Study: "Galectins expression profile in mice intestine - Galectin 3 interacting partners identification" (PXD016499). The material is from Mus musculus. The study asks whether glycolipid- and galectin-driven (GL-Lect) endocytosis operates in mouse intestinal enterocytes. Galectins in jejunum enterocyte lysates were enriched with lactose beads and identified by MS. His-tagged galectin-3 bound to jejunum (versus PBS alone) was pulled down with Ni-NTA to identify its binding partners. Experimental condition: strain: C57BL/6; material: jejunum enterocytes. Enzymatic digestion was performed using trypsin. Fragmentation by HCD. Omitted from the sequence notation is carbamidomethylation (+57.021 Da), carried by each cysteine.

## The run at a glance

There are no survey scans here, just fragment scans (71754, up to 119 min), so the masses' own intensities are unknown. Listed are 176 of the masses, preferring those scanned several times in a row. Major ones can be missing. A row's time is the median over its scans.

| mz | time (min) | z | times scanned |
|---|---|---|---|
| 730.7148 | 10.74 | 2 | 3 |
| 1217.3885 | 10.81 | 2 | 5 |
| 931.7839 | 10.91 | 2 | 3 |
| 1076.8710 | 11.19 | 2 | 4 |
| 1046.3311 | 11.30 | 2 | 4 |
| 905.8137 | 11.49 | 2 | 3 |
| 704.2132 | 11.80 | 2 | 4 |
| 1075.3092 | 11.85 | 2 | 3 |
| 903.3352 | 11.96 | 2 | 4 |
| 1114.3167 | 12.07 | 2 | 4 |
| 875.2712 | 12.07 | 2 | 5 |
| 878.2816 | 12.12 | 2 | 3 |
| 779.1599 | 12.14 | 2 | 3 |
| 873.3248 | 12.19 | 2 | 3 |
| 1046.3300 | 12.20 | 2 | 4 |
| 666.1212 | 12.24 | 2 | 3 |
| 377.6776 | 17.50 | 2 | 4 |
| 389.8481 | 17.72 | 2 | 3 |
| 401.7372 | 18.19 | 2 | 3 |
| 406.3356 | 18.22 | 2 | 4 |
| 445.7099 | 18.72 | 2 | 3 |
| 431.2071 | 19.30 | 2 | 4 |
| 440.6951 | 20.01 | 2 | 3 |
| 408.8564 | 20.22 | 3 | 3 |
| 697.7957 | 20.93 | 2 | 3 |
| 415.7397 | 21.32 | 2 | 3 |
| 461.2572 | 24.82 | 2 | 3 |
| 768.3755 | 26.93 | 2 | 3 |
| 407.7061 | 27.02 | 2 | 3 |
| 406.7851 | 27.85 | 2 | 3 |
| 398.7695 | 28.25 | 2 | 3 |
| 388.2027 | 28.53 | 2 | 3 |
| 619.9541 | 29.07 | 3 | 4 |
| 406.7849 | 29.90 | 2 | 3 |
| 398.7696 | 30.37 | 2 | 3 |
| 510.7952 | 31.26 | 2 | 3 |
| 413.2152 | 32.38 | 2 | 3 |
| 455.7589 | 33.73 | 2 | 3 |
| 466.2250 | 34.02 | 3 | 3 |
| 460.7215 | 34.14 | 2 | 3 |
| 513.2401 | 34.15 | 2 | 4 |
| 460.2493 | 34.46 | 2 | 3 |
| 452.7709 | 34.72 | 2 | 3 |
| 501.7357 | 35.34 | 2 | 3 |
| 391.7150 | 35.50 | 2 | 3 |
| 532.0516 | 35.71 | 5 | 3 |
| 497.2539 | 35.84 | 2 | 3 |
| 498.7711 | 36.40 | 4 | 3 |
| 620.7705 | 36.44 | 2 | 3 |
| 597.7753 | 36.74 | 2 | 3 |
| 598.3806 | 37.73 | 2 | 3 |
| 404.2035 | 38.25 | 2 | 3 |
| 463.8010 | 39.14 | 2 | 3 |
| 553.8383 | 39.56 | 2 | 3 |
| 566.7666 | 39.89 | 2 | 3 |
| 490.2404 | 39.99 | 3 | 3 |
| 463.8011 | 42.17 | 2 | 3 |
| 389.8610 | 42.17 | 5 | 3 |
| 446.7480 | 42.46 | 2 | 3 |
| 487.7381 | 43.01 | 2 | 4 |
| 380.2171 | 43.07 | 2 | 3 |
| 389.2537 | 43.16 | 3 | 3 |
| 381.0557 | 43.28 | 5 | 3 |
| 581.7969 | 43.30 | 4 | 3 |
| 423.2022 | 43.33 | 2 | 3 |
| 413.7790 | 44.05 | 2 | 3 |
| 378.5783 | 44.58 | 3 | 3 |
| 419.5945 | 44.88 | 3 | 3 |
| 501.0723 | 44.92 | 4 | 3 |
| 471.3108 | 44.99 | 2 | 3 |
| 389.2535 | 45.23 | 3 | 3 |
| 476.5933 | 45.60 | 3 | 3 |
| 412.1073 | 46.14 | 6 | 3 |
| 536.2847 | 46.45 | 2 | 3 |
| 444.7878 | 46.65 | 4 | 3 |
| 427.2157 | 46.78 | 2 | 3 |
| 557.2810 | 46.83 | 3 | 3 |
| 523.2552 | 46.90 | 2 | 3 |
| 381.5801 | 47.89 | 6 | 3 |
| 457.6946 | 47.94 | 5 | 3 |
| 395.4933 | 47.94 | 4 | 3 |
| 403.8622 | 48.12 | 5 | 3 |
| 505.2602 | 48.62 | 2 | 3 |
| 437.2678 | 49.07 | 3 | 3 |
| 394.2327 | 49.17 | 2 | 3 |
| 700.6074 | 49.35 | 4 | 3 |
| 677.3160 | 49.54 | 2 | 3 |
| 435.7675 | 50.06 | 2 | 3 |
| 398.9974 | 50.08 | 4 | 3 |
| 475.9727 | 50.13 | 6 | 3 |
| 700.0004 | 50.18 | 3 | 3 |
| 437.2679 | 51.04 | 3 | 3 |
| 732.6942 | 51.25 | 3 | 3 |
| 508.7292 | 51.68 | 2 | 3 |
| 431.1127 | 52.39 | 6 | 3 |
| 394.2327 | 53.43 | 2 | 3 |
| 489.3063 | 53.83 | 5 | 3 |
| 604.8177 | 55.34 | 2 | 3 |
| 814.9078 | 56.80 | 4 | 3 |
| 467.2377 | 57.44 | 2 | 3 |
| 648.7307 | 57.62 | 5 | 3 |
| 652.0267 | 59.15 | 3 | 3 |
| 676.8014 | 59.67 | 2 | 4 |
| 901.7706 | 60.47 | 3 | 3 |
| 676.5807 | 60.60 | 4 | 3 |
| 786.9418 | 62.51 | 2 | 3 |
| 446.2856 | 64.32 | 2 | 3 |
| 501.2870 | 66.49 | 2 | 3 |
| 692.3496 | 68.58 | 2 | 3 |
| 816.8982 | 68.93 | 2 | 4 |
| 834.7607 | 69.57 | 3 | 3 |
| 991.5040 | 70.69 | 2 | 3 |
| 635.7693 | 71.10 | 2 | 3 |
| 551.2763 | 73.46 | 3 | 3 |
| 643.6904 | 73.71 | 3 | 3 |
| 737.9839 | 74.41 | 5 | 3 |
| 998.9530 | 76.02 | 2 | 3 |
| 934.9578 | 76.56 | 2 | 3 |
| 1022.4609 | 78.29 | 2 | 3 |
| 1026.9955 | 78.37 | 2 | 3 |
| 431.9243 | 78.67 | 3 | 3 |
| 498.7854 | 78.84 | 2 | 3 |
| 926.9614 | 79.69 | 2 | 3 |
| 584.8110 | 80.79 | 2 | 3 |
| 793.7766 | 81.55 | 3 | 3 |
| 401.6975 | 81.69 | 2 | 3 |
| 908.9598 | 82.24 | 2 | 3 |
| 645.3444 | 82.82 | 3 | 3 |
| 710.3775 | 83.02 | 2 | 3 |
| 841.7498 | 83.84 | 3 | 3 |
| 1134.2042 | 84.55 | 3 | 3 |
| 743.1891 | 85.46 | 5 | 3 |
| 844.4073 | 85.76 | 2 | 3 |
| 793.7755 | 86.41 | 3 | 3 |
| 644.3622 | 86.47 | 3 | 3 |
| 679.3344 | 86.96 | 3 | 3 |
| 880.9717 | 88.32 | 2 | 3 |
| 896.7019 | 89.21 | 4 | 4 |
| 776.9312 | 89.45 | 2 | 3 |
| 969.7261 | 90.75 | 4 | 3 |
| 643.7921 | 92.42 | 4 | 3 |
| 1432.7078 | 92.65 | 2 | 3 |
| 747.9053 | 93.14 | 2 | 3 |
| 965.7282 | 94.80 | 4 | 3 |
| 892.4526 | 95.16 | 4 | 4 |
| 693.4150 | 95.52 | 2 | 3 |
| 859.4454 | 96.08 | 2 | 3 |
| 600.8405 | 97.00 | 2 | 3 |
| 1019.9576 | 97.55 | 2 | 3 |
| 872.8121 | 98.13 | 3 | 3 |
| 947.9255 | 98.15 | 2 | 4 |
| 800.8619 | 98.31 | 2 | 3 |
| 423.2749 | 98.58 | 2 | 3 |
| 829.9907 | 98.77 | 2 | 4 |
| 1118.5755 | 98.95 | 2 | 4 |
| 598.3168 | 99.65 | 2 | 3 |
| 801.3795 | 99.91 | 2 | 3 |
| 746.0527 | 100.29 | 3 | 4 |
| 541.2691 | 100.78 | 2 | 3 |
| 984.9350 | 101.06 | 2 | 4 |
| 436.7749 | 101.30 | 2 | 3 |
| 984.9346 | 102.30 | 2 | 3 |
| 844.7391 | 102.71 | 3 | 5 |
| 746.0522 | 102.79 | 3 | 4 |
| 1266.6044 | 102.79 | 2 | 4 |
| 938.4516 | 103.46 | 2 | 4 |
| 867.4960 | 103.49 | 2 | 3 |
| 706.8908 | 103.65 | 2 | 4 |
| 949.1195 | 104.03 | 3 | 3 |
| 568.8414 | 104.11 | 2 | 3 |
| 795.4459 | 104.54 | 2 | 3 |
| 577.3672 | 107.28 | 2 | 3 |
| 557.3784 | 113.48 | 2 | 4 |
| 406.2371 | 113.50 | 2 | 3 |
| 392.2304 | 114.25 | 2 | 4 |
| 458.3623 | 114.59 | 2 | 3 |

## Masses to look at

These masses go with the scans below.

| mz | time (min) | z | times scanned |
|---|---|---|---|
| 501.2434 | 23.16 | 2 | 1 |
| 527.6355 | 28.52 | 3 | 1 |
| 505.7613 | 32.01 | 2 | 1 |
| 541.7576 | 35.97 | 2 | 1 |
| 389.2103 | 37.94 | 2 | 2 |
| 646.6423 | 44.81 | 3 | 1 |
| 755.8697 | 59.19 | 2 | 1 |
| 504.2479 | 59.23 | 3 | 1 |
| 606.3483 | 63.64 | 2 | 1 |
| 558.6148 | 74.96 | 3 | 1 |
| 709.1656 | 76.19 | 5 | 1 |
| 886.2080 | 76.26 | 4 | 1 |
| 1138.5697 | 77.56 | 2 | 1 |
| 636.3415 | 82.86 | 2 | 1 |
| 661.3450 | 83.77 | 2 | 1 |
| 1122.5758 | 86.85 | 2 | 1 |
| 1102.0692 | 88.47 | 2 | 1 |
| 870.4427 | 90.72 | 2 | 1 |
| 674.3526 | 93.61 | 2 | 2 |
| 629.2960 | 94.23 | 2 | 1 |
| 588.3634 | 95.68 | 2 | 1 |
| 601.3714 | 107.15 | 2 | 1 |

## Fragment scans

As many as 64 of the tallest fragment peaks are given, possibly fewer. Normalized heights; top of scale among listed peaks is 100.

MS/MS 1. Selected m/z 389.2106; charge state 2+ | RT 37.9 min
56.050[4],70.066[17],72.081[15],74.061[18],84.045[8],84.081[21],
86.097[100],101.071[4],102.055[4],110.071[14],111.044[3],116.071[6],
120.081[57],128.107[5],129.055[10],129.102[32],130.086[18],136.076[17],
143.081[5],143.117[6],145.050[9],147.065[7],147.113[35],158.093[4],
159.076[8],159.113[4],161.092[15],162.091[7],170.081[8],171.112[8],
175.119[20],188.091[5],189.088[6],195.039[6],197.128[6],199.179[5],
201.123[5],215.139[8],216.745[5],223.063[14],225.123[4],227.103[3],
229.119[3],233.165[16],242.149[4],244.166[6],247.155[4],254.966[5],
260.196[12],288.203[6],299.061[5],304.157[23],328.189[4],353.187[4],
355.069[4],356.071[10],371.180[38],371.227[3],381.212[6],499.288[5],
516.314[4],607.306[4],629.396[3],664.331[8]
Candidate peptides: {"LGPESFK": "85%", "anything else": "15%"}
Peak annotations: imm. L/I (86.097); imm. F (120.081); y1+ (147.113); y1-H2O+ (129.102); y5++ (304.157); imm. K-NH3 (84.081); y1-NH3+ (130.086); imm. P (70.066); imm. E-H2O (84.045); b2+ (171.112); y6+ (664.331); a2+ (143.117); y3+ (381.212); imm. E (102.055); y5+ (607.306)

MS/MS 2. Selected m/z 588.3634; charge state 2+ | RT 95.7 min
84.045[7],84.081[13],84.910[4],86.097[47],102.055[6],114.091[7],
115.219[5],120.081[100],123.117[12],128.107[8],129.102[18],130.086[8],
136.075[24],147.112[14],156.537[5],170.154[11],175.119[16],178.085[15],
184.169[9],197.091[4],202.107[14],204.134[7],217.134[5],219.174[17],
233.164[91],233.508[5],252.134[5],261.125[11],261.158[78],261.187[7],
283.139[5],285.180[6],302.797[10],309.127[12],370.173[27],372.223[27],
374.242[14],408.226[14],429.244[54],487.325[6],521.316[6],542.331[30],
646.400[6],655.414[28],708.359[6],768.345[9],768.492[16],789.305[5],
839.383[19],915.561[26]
Candidate peptides: {"FLFLLLGPAGK": "99%"}
Peak annotations: imm. F (120.081); a2+ (233.164); b2+ (261.158); y5+ (429.244); imm. L/I (86.097); y6+ (542.331); y7+ (655.414); y4+ (372.223); y9+ (915.561); y1-H2O+ (129.102); y8+ (768.492); y1+ (147.112); b3+ (408.226); internal LFL (374.242); imm. K-NH3 (84.081); y1-NH3+ (130.086); y2+ (204.134); internal LFLL (487.325); b4+ (521.316); internal GPAG (283.139)

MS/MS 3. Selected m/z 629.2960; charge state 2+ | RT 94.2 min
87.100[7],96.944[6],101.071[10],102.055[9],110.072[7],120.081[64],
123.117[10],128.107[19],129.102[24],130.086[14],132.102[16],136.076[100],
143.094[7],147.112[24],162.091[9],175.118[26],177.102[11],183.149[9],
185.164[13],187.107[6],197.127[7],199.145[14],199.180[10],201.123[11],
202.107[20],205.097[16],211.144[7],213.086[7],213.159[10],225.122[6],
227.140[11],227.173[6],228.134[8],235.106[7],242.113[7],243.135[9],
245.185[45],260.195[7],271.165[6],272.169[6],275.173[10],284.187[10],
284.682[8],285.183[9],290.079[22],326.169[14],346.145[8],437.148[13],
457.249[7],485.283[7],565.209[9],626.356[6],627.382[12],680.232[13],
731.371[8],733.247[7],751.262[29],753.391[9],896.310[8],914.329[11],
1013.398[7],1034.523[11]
Candidate peptides: {"CEFQDAYVLL": "99%"}
Peak annotations: imm. Y (136.076); imm. F (120.081); y2+ (245.185); b6+ (751.262); b2+ (290.079); y1+ (132.102); b3+ (437.148); b5+ (680.232); internal VL-CO (185.164); b7+ (914.329); imm. Q (101.071); internal VL (213.159); b4+ (565.209); imm. E (102.055); internal AY (235.106); b8+ (1013.398); y2-H2O+ (227.173)

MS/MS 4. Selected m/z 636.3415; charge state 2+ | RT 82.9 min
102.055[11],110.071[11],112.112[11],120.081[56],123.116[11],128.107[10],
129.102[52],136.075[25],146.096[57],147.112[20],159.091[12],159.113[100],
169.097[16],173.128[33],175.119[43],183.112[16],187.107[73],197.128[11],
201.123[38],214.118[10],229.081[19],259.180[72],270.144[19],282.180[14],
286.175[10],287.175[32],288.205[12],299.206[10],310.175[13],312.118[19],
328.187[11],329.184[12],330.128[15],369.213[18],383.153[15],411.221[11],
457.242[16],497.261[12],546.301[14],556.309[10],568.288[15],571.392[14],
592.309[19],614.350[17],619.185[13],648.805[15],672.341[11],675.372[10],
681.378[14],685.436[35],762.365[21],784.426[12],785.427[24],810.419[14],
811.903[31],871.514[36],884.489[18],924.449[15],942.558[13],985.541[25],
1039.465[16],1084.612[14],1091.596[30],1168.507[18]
Candidate peptides: {"[Acetyl]-ADTAWNAVLLR": "80%", "anything else": "20%"}
Peak annotations: y1+ (175.119); y7+ (871.514); y6+ (685.436); b2+ (229.081); b3-H2O+ (312.118); b3+ (330.128); b4-H2O+ (383.153); y5+ (571.392); y8+ (942.558); imm. W (159.091); y2+ (288.205)

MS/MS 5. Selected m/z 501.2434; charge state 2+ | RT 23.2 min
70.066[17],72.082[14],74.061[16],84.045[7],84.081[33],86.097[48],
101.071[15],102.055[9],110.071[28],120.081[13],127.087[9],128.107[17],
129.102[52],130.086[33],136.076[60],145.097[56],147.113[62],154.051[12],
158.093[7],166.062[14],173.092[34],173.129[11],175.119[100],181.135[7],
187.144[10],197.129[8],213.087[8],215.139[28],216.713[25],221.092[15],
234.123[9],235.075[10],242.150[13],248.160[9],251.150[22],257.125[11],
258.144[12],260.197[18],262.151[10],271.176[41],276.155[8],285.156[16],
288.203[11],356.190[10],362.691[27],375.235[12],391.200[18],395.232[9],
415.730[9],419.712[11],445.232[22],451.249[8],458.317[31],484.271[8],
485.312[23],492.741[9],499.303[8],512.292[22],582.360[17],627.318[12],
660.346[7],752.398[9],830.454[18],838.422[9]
Candidate peptides: {"YGGPN[Deamidated]HISR": "99%"}
Peak annotations: y1+ (175.119); imm. Y (136.076); imm. L/I (86.097); imm. H (110.071); y6++ (362.691); y4+ (512.292); y7++ (391.200); imm. P (70.066); b2+ (221.092); y5+ (627.318); y3+ (375.235); y8++ (419.712); y2+ (262.151); y8+ (838.422); y1-NH3+ (158.093)

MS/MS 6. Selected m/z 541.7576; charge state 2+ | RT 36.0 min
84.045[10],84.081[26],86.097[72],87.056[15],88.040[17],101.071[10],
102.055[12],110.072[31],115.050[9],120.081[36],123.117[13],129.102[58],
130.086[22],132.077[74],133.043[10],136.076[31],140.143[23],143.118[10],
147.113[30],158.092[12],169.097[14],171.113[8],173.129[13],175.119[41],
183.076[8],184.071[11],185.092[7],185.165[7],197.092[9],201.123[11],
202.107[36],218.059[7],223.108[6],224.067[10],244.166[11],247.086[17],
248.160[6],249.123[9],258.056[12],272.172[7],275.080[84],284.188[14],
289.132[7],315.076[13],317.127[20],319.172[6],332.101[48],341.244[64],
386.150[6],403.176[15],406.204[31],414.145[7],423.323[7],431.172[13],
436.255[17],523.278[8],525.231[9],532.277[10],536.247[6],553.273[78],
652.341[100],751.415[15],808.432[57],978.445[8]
Candidate peptides: {"NCGVVFSSGR": "99%"}
Peak annotations: y6+ (652.341); b2+ (275.080); y5+ (553.273); y8+ (808.432); b3+ (332.101); y1+ (175.119); imm. F (120.081); y4+ (406.204); internal CGV (317.127); a2+ (247.086); a4+ (403.176); a1+ (87.056); y7+ (751.415); b3-NH3+ (315.076); b4+ (431.172); b2-NH3+ (258.056); y1-NH3+ (158.092); imm. C(cam) (133.043); internal CG (218.059); b4-NH3+ (414.145); y3+ (319.172); y5-NH3+ (536.247)

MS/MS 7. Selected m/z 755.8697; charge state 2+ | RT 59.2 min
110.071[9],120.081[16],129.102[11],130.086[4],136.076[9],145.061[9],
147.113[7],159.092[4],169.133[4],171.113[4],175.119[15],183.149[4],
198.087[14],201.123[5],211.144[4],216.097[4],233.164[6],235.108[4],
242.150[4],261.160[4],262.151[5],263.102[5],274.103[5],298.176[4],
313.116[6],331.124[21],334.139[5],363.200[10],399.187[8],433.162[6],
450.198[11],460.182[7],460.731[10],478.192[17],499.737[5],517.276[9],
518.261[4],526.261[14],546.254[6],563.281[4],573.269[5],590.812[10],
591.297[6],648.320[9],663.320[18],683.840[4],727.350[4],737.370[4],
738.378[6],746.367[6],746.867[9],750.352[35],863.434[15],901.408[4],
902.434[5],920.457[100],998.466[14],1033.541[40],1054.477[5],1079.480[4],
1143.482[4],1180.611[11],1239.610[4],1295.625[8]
Candidate peptides: {"GSADFLGLSHYTSR": "99%"}
Peak annotations: y8+ (920.457); y9+ (1033.541); y6+ (750.352); b4+ (331.124); y5+ (663.320); b5+ (478.192); imm. F (120.081); y1+ (175.119); y7+ (863.434); b3-H2O+ (198.087); y4+ (526.261); y10+ (1180.611); a5+ (450.198); y3+ (363.200); y8++ (460.731); y10++ (590.812); y9++ (517.276); imm. H (110.071); precursor-H2O++ (746.867); y11++ (648.320); imm. Y (136.076); b2+ (145.061); y11+ (1295.625); b5-H2O+ (460.182); internal FL-CO (233.164); b4-H2O+ (313.116); y2+ (262.151); internal LS (201.123); internal DF (263.102); internal SAD (274.103); internal ADF (334.139); b6-H2O+ (573.269); internal FL (261.160); b3+ (216.097); y12++ (683.840); internal LG (171.113); internal DF-CO (235.108); y13++ (727.350)

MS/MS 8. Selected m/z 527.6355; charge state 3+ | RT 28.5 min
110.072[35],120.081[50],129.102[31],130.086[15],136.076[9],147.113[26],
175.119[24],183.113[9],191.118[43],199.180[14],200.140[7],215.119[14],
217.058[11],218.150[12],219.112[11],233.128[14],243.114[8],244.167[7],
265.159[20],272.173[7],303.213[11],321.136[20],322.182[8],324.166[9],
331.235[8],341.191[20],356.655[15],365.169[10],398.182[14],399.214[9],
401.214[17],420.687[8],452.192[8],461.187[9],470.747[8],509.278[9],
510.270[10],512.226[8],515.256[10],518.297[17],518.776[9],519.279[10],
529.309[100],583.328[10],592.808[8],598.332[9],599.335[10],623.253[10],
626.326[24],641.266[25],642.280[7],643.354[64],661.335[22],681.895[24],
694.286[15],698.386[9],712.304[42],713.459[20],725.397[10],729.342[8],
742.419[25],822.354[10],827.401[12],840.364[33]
Candidate peptides: {"AFGQAKHQPTAIIAK": "90%"}
Peak annotations: imm. F (120.081); a2+ (191.118); imm. H (110.072); y1-H2O+ (129.102); y1+ (147.113); y13++ (681.895); y7+ (713.459); y1-NH3+ (130.086); y2+ (218.150); b2+ (219.112); y3+ (331.235); y2-H2O+ (200.140)

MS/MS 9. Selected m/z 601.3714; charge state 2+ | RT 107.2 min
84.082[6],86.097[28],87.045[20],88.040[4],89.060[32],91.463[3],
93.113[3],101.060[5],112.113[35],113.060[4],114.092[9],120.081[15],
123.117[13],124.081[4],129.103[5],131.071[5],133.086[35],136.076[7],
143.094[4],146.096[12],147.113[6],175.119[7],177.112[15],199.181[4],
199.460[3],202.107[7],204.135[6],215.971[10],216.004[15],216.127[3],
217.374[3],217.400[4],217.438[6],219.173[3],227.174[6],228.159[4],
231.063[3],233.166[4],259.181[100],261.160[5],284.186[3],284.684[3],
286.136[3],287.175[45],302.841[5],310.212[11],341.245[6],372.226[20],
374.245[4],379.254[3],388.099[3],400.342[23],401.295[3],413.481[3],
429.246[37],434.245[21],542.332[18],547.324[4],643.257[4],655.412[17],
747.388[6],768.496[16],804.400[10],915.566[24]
Compared with scan 2, the neutral mass is about 26.02 Da heavier. Recurring here: scan 2's y1+, y2+, y4+, y5+, y6+, y7+, y8+ and y9+. Shifted by that mass: that scan's b2+ to 287.175, b3+ to 434.245, b4+ to 547.324.
Candidate peptides: {"[Delta:H(2)C(2)]-FLFLLLGPAGK": "80%", "anything else": "20%"}
Peak annotations: a2+ (259.181); b2+ (287.175); y5+ (429.246); imm. L/I (86.097); y9+ (915.566); b3+ (434.245); y4+ (372.226); y6+ (542.332); y7+ (655.412); y8+ (768.496); imm. F (120.081); a1+ (146.096); internal LL (227.174); imm. K-NH3 (84.082); y1+ (147.113); y2+ (204.135); y1-H2O+ (129.103); internal LF (261.160); internal LFL (374.245); b4+ (547.324); internal LL-CO (199.181); internal LF-CO (233.166)

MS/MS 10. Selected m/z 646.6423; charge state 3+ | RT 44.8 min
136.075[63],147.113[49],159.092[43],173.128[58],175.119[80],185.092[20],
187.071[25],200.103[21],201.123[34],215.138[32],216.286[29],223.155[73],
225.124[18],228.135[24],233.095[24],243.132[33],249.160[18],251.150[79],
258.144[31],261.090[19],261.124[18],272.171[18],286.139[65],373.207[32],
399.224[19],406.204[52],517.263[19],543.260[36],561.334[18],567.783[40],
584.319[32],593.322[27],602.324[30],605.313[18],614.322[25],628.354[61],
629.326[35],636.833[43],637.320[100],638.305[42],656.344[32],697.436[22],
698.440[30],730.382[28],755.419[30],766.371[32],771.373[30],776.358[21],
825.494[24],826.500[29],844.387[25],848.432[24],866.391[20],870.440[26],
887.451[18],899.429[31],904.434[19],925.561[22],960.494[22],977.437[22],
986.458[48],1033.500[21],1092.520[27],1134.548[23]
Candidate peptides: {"HLTVGEEWSQDLHSSGR": "99%"}
Peak annotations: b6+ (637.320); y1+ (175.119); b2+ (251.150); a2+ (223.155); internal VGE (286.139); y4+ (406.204); y9+ (986.458); imm. W (159.092); y5+ (543.260); b7+ (766.371); y6+ (656.344); internal TVG (258.144); y8+ (899.429); y7+ (771.373); y15++ (844.387)

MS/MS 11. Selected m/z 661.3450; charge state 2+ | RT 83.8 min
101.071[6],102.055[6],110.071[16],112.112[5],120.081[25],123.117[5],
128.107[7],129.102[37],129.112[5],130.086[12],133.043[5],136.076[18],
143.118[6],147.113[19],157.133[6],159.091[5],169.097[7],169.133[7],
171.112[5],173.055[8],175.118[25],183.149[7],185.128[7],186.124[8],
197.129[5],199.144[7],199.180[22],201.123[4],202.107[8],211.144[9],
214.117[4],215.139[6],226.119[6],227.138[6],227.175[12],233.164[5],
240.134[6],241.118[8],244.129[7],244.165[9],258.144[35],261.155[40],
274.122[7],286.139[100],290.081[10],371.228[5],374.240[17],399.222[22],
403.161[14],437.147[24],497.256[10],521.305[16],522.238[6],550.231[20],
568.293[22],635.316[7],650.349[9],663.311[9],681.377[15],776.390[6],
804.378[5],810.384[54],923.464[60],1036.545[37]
Candidate peptides: {"DGIILCEFINK": "99%"}
Peak annotations: b3+ (286.139); y7+ (923.464); y6+ (810.384); y2+ (261.155); y8+ (1036.545); y1-H2O+ (129.102); a3+ (258.144); imm. F (120.081); internal CEF (437.147); b4+ (399.222); internal II-CO (199.180); internal LCEF (550.231); y1+ (147.113); y3+ (374.240); y4+ (521.305); internal LCE (403.161); y1-NH3+ (130.086); internal II (227.175); internal CE (290.081); y5+ (650.349); b2+ (173.055); internal LC (274.122); y2-NH3+ (244.129); internal GI-CO (143.118); imm. E (102.055); a4+ (371.228); imm. C(cam) (133.043); internal GI (171.112)

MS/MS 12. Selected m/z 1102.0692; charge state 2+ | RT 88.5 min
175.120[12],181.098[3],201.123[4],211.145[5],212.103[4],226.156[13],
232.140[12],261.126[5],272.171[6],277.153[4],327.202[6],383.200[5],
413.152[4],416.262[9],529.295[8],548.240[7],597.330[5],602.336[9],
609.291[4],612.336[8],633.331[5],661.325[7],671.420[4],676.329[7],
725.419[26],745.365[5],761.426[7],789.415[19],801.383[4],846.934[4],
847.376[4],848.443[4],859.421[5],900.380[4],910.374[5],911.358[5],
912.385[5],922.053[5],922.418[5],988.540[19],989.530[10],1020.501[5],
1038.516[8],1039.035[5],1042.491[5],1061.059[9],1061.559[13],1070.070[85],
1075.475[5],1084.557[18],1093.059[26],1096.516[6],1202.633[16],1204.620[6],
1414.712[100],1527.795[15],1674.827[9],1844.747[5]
Candidate peptides: {"KPTTTM[Oxidation]IPDVDCLLWAIGR": "98%"}
Peak annotations: y12+ (1414.712); precursor-CH4SO++ (1070.070); b7-CH4SO+ (725.419); precursor-H2O++ (1093.059); y8+ (988.540); b7+ (789.415); y10+ (1202.633); y13+ (1527.795); b2+ (226.156); y1+ (175.120); y2+ (232.140); y4+ (416.262); y14+ (1674.827); y5+ (602.336); b6-CH4SO+ (612.336); b5+ (529.295); internal PTTTM[Oxidation]I (661.325); a7+ (761.426); b6+ (676.329); internal PTTTM[Oxidation] (548.240); b3+ (327.202); internal M[Oxidation]I (261.126); internal IP (211.145)

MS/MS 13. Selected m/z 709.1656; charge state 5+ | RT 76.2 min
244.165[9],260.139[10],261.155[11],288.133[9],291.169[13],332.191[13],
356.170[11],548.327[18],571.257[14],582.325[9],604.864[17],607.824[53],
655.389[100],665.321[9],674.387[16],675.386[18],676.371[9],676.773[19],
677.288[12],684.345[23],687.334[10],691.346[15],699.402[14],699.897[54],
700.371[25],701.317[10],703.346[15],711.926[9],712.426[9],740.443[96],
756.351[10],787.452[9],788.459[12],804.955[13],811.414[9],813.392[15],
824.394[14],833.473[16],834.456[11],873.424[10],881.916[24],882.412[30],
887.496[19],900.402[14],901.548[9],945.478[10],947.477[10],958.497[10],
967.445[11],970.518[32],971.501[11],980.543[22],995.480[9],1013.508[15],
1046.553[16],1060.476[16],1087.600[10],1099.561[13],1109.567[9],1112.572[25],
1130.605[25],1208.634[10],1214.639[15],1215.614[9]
Candidate peptides: {"FAHTNIESLVKEYDDNGEGITIFRPLHLANK": "99%"}
Peak annotations: y11++ (655.389); y13++ (740.443); b8-H2O+ (882.412); b10+ (1112.572); b15++ (881.916); b6+ (684.345); y9++ (548.327); y10++ (604.864); b19++ (1060.476); y15++ (833.473); b7+ (813.392); b9+ (1013.508); b5+ (571.257); b14++ (824.394); y3+ (332.191); y14++ (804.955); b17++ (967.445); y2+ (261.155); b3+ (356.170); b9-H2O+ (995.480); y21++ (1215.614); y12++ iso1 (712.426); y12++ (711.926); y5+ (582.325)

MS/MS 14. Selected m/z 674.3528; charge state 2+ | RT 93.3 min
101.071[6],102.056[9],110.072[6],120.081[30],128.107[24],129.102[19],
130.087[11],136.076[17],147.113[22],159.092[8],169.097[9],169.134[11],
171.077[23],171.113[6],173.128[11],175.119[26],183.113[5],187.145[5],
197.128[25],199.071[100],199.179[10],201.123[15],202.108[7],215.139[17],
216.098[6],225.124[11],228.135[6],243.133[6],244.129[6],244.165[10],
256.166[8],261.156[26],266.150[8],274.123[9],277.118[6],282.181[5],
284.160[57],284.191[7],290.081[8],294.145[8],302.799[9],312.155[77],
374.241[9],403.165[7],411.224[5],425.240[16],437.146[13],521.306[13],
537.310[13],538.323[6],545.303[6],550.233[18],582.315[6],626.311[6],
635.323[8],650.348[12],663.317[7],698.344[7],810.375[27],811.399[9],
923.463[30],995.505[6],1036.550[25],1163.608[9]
Relative to scan 11, the neutral mass is about 26.02 Da heavier. Shared peaks include that scan's y1+, y2+, y3+, y4+, y5+, y6+, y7+ and y8+. Moved by the same mass: scan 11's b2+ to 199.071, b3+ to 312.155, b4+ to 425.240.
Candidate peptides: {"[Delta:H(2)C(2)]-DGIILCEFINK": "90%"}
Peak annotations: b2+ (199.071); b3+ (312.155); a3+ (284.160); y7+ (923.463); imm. F (120.081); y6+ (810.375); y2+ (261.156); y8+ (1036.550); a2+ (171.077); y1+ (147.113); y1-H2O+ (129.102); internal LCEF (550.233); b4+ (425.240); internal CEF (437.146); y4+ (521.306); y5+ (650.348); y1-NH3+ (130.087); y3+ (374.241); internal LC (274.123); imm. E (102.056); b3-H2O+ (294.145); internal CE (290.081); b6+ (698.344); internal LCE (403.165); internal EF (277.118); b5+ (538.323); internal GI (171.113); internal IN (228.135); y2-NH3+ (244.129)

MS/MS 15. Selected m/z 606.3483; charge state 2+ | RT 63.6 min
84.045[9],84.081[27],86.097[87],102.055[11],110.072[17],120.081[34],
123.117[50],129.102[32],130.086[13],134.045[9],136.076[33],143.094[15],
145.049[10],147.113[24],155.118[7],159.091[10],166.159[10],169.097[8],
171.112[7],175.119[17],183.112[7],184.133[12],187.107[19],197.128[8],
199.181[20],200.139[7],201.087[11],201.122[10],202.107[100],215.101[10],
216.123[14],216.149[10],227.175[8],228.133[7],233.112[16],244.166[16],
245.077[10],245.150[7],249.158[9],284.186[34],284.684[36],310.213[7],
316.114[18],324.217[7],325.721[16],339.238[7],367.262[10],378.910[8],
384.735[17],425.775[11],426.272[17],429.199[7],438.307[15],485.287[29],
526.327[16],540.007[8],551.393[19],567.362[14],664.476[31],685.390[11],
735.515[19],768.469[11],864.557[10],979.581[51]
Candidate peptides: {"KPLVIIAEDVD": "99%"}
Peak annotations: imm. L/I (86.097); b9+ (979.581); b6+ (664.476); imm. K-NH3 (84.081); b7+ (735.515); b5+ (551.393); internal AED (316.114); y2+ (233.112); b4+ (438.307); imm. E (102.055); y2-H2O+ (215.101); b8+ (864.557); imm. E-H2O (84.045); y1+ (134.045); b3+ (339.238); internal PLV (310.213); internal IAED (429.199)

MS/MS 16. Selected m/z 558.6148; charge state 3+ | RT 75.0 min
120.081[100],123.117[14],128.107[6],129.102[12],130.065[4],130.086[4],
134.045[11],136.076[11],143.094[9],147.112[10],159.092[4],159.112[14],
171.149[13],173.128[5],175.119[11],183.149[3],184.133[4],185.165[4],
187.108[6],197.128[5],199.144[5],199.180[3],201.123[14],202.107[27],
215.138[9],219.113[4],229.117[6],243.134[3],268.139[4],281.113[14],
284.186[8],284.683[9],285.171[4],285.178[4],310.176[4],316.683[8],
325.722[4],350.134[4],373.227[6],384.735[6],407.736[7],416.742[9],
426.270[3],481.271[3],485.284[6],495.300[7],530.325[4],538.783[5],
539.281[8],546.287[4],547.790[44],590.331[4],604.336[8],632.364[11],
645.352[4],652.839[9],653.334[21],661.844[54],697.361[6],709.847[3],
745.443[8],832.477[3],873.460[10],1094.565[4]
Candidate peptides: {"QRPIHLSFDIDAFD": "99%"}
Peak annotations: imm. F (120.081); b11++ (661.844); b9++ (547.790); b11-NH3++ (653.334); internal LS (201.123); y2+ (281.113); y1+ (134.045); b5+ (632.364); b11-H2O++ (652.839); b7++ (416.742); b5++ (316.683); b6+ (745.443); b9-NH3++ (539.281); b10++ (604.336); b7-H2O++ (407.736); b4+ (495.300); internal DI (229.117); b12++ (697.361); b6++ (373.227); b9-H2O++ (538.783); internal LS-CO (173.128); internal SFD (350.134); b2+ (285.171); b9+ (1094.565); b2-NH3+ (268.139); internal AF (219.113); b8-H2O++ (481.271); b7+ (832.477)

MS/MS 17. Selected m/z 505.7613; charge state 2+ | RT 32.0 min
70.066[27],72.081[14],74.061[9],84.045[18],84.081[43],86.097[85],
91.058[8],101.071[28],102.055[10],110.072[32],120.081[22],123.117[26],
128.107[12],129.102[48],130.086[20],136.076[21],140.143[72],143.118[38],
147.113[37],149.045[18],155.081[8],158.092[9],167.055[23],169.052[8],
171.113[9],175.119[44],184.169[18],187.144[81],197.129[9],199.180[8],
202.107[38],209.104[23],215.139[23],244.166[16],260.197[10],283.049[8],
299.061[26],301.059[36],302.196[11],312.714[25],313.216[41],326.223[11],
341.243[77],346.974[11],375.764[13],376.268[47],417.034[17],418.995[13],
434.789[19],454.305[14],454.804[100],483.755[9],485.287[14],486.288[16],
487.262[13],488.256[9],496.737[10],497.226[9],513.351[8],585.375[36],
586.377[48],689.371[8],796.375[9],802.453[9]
Candidate peptides: {"TIEQASFSK": "90%"}
Peak annotations: imm. L/I (86.097); a2+ (187.144); y1-H2O+ (129.102); imm. K-NH3 (84.081); y1+ (147.113); imm. Q (101.071); b2+ (215.139); imm. F (120.081); y1-NH3+ (130.086); imm. E-H2O (84.045); imm. E (102.055); y7+ (796.375); b2-H2O+ (197.129); a1+ (74.061)

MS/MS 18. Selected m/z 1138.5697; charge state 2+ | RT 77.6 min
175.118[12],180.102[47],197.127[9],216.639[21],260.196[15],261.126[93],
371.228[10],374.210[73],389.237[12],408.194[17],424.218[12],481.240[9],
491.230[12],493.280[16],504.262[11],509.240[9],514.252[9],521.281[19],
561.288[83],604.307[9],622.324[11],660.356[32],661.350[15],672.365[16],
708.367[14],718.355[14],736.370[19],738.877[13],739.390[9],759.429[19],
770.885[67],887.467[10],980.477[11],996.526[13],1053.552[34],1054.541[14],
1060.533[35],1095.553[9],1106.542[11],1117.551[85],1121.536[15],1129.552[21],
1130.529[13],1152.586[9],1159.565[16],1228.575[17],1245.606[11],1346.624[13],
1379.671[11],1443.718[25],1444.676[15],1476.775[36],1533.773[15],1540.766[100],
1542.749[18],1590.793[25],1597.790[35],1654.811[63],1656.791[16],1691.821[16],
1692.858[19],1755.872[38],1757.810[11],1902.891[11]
Candidate peptides: {"IM[Oxidation]LFTGGPPTQGPGM[Oxidation]VVGDELK": "99%"}
Peak annotations: y15+ (1540.766); b2+ (261.126); y11+ (1117.551); y5+ (561.288); b3+ (374.210); y15++ (770.885); y17+ (1654.811); y18+ (1755.872); y15-CH4SO+ (1476.775); y10+ (1060.533); y16+ (1597.790); y11-CH4SO+ (1053.552); y6+ (660.356); y14+ (1443.718); precursor-H2O++ (1129.552); y7+ (759.429); b4+ (521.281); b7+ (736.370); internal M[Oxidation]LF (408.194); y12-NH3+ (1228.575); a4+ (493.280); b11+ (1159.565); y2+ (260.196); b7-H2O+ (718.355); y3+ (389.237); internal PPTQ (424.218); y12+ (1245.606); b5+ (622.324); y4+ (504.262); y3-H2O+ (371.228); b5-H2O+ (604.307); internal M[Oxidation]LFT (509.240); internal PPTQG (481.240); b2-CH4SO+ (197.127)

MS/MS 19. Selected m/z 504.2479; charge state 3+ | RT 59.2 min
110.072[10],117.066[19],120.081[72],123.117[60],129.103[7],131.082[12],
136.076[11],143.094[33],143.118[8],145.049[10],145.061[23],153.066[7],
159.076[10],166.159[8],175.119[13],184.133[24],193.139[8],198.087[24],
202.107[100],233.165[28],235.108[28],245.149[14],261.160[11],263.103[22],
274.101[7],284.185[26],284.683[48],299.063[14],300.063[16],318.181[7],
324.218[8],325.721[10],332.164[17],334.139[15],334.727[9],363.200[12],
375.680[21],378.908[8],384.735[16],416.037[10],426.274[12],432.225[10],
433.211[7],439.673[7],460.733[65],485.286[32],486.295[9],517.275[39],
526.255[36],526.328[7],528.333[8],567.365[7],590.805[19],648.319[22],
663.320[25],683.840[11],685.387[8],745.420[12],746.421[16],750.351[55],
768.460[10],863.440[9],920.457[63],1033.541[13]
The same neutral mass as scan 7, at another charge and at about the same time. Shared peaks include that scan's y7+, y8+, y8++, y9+, y9++, y10++, y11++ and y12++.
Candidate peptides: {"GSADFLGLSHYTSR": "99%"}
Peak annotations: imm. F (120.081); y8++ (460.733); y8+ (920.457); y6+ (750.351); y9++ (517.275); internal FL-CO (233.165); internal DF-CO (235.108); y5+ (663.320); b3-H2O+ (198.087); b2+ (145.061); y11++ (648.319); internal DF (263.103); y6++ (375.680); y10++ (590.805); a2+ (117.066); y5++ (332.164); internal ADF (334.139); y9+ (1033.541); y1+ (175.119); y3+ (363.200); internal SA-CO (131.082); imm. Y (136.076); internal FL (261.160); y12++ (683.840); internal SA (159.076); y7++ (432.225); imm. H (110.072); y7+ (863.440); internal DFLG (433.211); internal SAD (274.101); internal FLG (318.181)

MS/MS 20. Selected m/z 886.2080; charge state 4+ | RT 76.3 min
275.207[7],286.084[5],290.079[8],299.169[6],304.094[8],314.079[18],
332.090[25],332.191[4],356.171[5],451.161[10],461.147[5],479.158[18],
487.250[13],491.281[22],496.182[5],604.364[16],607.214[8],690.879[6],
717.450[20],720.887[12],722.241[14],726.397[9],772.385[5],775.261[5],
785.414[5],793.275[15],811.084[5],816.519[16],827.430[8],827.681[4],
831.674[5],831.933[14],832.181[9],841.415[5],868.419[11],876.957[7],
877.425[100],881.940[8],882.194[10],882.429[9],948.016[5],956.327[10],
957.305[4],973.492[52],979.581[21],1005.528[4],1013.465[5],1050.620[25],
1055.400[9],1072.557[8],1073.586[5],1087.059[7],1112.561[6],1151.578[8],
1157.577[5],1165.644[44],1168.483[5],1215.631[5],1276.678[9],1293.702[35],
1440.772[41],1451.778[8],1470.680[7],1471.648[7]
The same neutral mass as scan 13, in a different charge state and at about the same time. Shared peaks include scan 13's b3+, b10+, y3+ and y21++.
Candidate peptides: {"FAHTNIESLVKEYDDNGEGITIFRPLHLANK": "60%", "anything else": "40%"}
Peak annotations: precursor-NH3++++ iso1 (882.194); precursor-NH3++++ (881.940); y20++ (1151.578); y19++ (1087.059); b10+ (1112.561); b3+ (356.171); y17++ (948.016); y21++ (1215.631); y18++ (1005.528); y3+ (332.191)

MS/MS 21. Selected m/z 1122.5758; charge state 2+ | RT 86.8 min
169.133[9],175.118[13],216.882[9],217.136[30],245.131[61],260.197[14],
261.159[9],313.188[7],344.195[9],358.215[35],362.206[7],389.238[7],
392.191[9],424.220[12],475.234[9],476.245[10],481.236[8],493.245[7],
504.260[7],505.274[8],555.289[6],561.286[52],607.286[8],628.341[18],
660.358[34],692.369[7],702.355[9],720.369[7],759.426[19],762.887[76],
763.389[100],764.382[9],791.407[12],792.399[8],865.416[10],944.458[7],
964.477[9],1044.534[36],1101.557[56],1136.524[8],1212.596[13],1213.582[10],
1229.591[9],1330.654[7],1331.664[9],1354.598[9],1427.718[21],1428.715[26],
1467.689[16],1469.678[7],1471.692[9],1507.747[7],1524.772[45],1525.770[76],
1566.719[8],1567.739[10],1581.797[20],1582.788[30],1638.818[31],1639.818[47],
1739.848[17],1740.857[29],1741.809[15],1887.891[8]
Relative to scan 18, the neutral mass is about 31.99 Da lighter. Shared peaks include scan 18's y2+, y3+, y4+, y5+, y6+ and y7+.
Candidate peptides: {"IMLFTGGPPTQGPGMVVGDELK": "99%"}
Peak annotations: y15++ iso1 (763.389); y15++ (762.887); y15+ iso1 (1525.770); b2+ (245.131); y11+ (1101.557); y5+ (561.286); y17+ iso1 (1639.818); y15+ (1524.772); y10+ (1044.534); b3+ (358.215); y6+ (660.358); y17+ (1638.818); y16+ iso1 (1582.788); a2+ (217.136); b18+ (1740.857); y14+ iso1 (1428.715); y14+ (1427.718); y16+ (1581.797); y7+ (759.426); y18+ (1739.848); b15-H2O+ (1467.689); y2+ (260.197); y12-NH3+ (1212.596); y16++ (791.407); internal PPTQ (424.220); b16-NH3+ (1567.739); internal LF (261.159); y13+ iso1 (1331.664); internal LFT-H2O (344.195); b7-H2O+ (702.355); internal PPTQG (481.236); y3+ (389.238); y13+ (1330.654); b7+ (720.369); y4+ (504.260); y15-NH3+ (1507.747); internal LFT (362.206); internal MLFT (493.245)

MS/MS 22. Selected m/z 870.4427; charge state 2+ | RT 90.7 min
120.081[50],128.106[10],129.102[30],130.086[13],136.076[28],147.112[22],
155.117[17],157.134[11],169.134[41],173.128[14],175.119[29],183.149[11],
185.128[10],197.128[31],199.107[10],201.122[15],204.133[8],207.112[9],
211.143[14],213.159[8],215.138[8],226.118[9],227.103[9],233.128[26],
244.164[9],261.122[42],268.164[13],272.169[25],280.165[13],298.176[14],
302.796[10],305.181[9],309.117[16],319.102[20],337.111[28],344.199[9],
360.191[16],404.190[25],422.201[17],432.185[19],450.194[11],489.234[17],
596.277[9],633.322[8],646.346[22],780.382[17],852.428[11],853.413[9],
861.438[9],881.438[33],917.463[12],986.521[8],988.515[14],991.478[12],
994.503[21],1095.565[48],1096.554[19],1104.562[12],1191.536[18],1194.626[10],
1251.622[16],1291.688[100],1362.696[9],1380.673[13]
Candidate peptides: {"[Acetyl]-AFVEFLTDEIKEEK": "35%", "anything else": "65%"}
Peak annotations: imm. F (120.081); b2+ (261.122); y1-H2O+ (129.102); a2+ (233.128); y1+ (147.112); b4+ (489.234); b3+ (360.191); y10+ (1251.622); y11+ (1380.673); y1-NH3+ (130.086); y8+ (991.478); y9+ (1104.562); y11-H2O+ (1362.696); precursor-H2O++ (861.438)

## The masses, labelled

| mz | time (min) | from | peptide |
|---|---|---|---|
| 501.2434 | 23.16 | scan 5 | YGGPN[Deamidated]HISR |
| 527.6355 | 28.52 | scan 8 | AFGQAKHQPTAIIAK |
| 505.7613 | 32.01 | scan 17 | TIEQASFSK |
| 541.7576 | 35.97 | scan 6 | NCGVVFSSGR |
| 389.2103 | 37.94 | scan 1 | LGPESFK |
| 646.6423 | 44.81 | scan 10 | HLTVGEEWSQDLHSSGR |
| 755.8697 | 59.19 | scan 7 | GSADFLGLSHYTSR |
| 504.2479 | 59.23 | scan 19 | GSADFLGLSHYTSR |
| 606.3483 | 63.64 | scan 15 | KPLVIIAEDVD |
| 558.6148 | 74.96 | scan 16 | QRPIHLSFDIDAFD |
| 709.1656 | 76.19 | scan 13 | FAHTNIESLVKEYDDNGEGITIFRPLHLANK |
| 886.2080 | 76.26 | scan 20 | FAHTNIESLVKEYDDNGEGITIFRPLHLANK (uncertain) |
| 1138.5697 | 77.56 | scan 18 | IM[Oxidation]LFTGGPPTQGPGM[Oxidation]VVGDELK |
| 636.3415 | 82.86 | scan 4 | [Acetyl]-ADTAWNAVLLR (uncertain) |
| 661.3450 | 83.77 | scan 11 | DGIILCEFINK |
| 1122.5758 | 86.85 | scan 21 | IMLFTGGPPTQGPGMVVGDELK |
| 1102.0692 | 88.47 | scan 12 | KPTTTM[Oxidation]IPDVDCLLWAIGR |
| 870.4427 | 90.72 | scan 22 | [Acetyl]-AFVEFLTDEIKEEK (only a guess) |
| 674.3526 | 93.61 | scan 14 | [Delta:H(2)C(2)]-DGIILCEFINK |
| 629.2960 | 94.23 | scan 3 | CEFQDAYVLL |
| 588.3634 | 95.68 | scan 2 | FLFLLLGPAGK |
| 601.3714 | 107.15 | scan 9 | [Delta:H(2)C(2)]-FLFLLLGPAGK (uncertain) |